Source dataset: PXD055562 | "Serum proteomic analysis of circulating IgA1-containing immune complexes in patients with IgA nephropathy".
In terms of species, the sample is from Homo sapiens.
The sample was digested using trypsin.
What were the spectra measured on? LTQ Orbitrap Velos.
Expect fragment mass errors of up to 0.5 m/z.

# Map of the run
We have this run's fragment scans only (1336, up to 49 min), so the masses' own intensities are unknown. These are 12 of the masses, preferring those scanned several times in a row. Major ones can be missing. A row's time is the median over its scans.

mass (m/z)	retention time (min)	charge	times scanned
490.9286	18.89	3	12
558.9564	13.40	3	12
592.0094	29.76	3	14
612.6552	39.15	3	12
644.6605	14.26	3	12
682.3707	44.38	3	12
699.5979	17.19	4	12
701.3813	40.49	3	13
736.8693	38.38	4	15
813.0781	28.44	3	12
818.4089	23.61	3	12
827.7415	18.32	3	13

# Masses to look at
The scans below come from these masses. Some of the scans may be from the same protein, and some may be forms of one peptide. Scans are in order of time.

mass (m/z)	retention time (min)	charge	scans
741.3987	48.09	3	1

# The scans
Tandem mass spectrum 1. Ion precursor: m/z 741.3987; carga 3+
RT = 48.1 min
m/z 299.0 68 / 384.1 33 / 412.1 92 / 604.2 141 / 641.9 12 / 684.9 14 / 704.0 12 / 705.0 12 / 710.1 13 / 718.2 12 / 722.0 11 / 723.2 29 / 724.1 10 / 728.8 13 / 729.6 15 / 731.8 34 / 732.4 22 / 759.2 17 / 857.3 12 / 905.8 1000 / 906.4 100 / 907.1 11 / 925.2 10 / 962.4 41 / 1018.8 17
Fragment annotation:
y16^2	905.8
y16^3	604.2
b4	412.1
b3	299.0
y17^2	962.4
a4	384.1
Call: ANLIPPVPDDKFQDLVDAVR
Probability correct: 90%
Protein: Thrombospondin-1 (THBS1, P07996)

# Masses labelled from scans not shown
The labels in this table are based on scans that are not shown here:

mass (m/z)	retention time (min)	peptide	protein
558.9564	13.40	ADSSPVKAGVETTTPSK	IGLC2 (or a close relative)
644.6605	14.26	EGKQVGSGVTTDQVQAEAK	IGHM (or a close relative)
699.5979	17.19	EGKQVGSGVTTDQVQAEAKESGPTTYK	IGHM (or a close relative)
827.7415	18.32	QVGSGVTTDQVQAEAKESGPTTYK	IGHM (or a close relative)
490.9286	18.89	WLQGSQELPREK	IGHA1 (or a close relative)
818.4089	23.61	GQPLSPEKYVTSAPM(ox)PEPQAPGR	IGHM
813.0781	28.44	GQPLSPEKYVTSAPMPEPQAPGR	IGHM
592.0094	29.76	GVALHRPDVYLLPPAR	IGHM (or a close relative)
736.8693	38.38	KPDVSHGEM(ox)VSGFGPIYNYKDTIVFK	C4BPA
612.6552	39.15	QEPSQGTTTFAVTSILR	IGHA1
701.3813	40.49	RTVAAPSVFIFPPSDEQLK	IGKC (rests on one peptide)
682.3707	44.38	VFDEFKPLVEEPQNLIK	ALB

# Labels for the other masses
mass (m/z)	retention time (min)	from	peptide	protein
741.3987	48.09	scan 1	ANLIPPVPDDKFQDLVDAVR	THBS1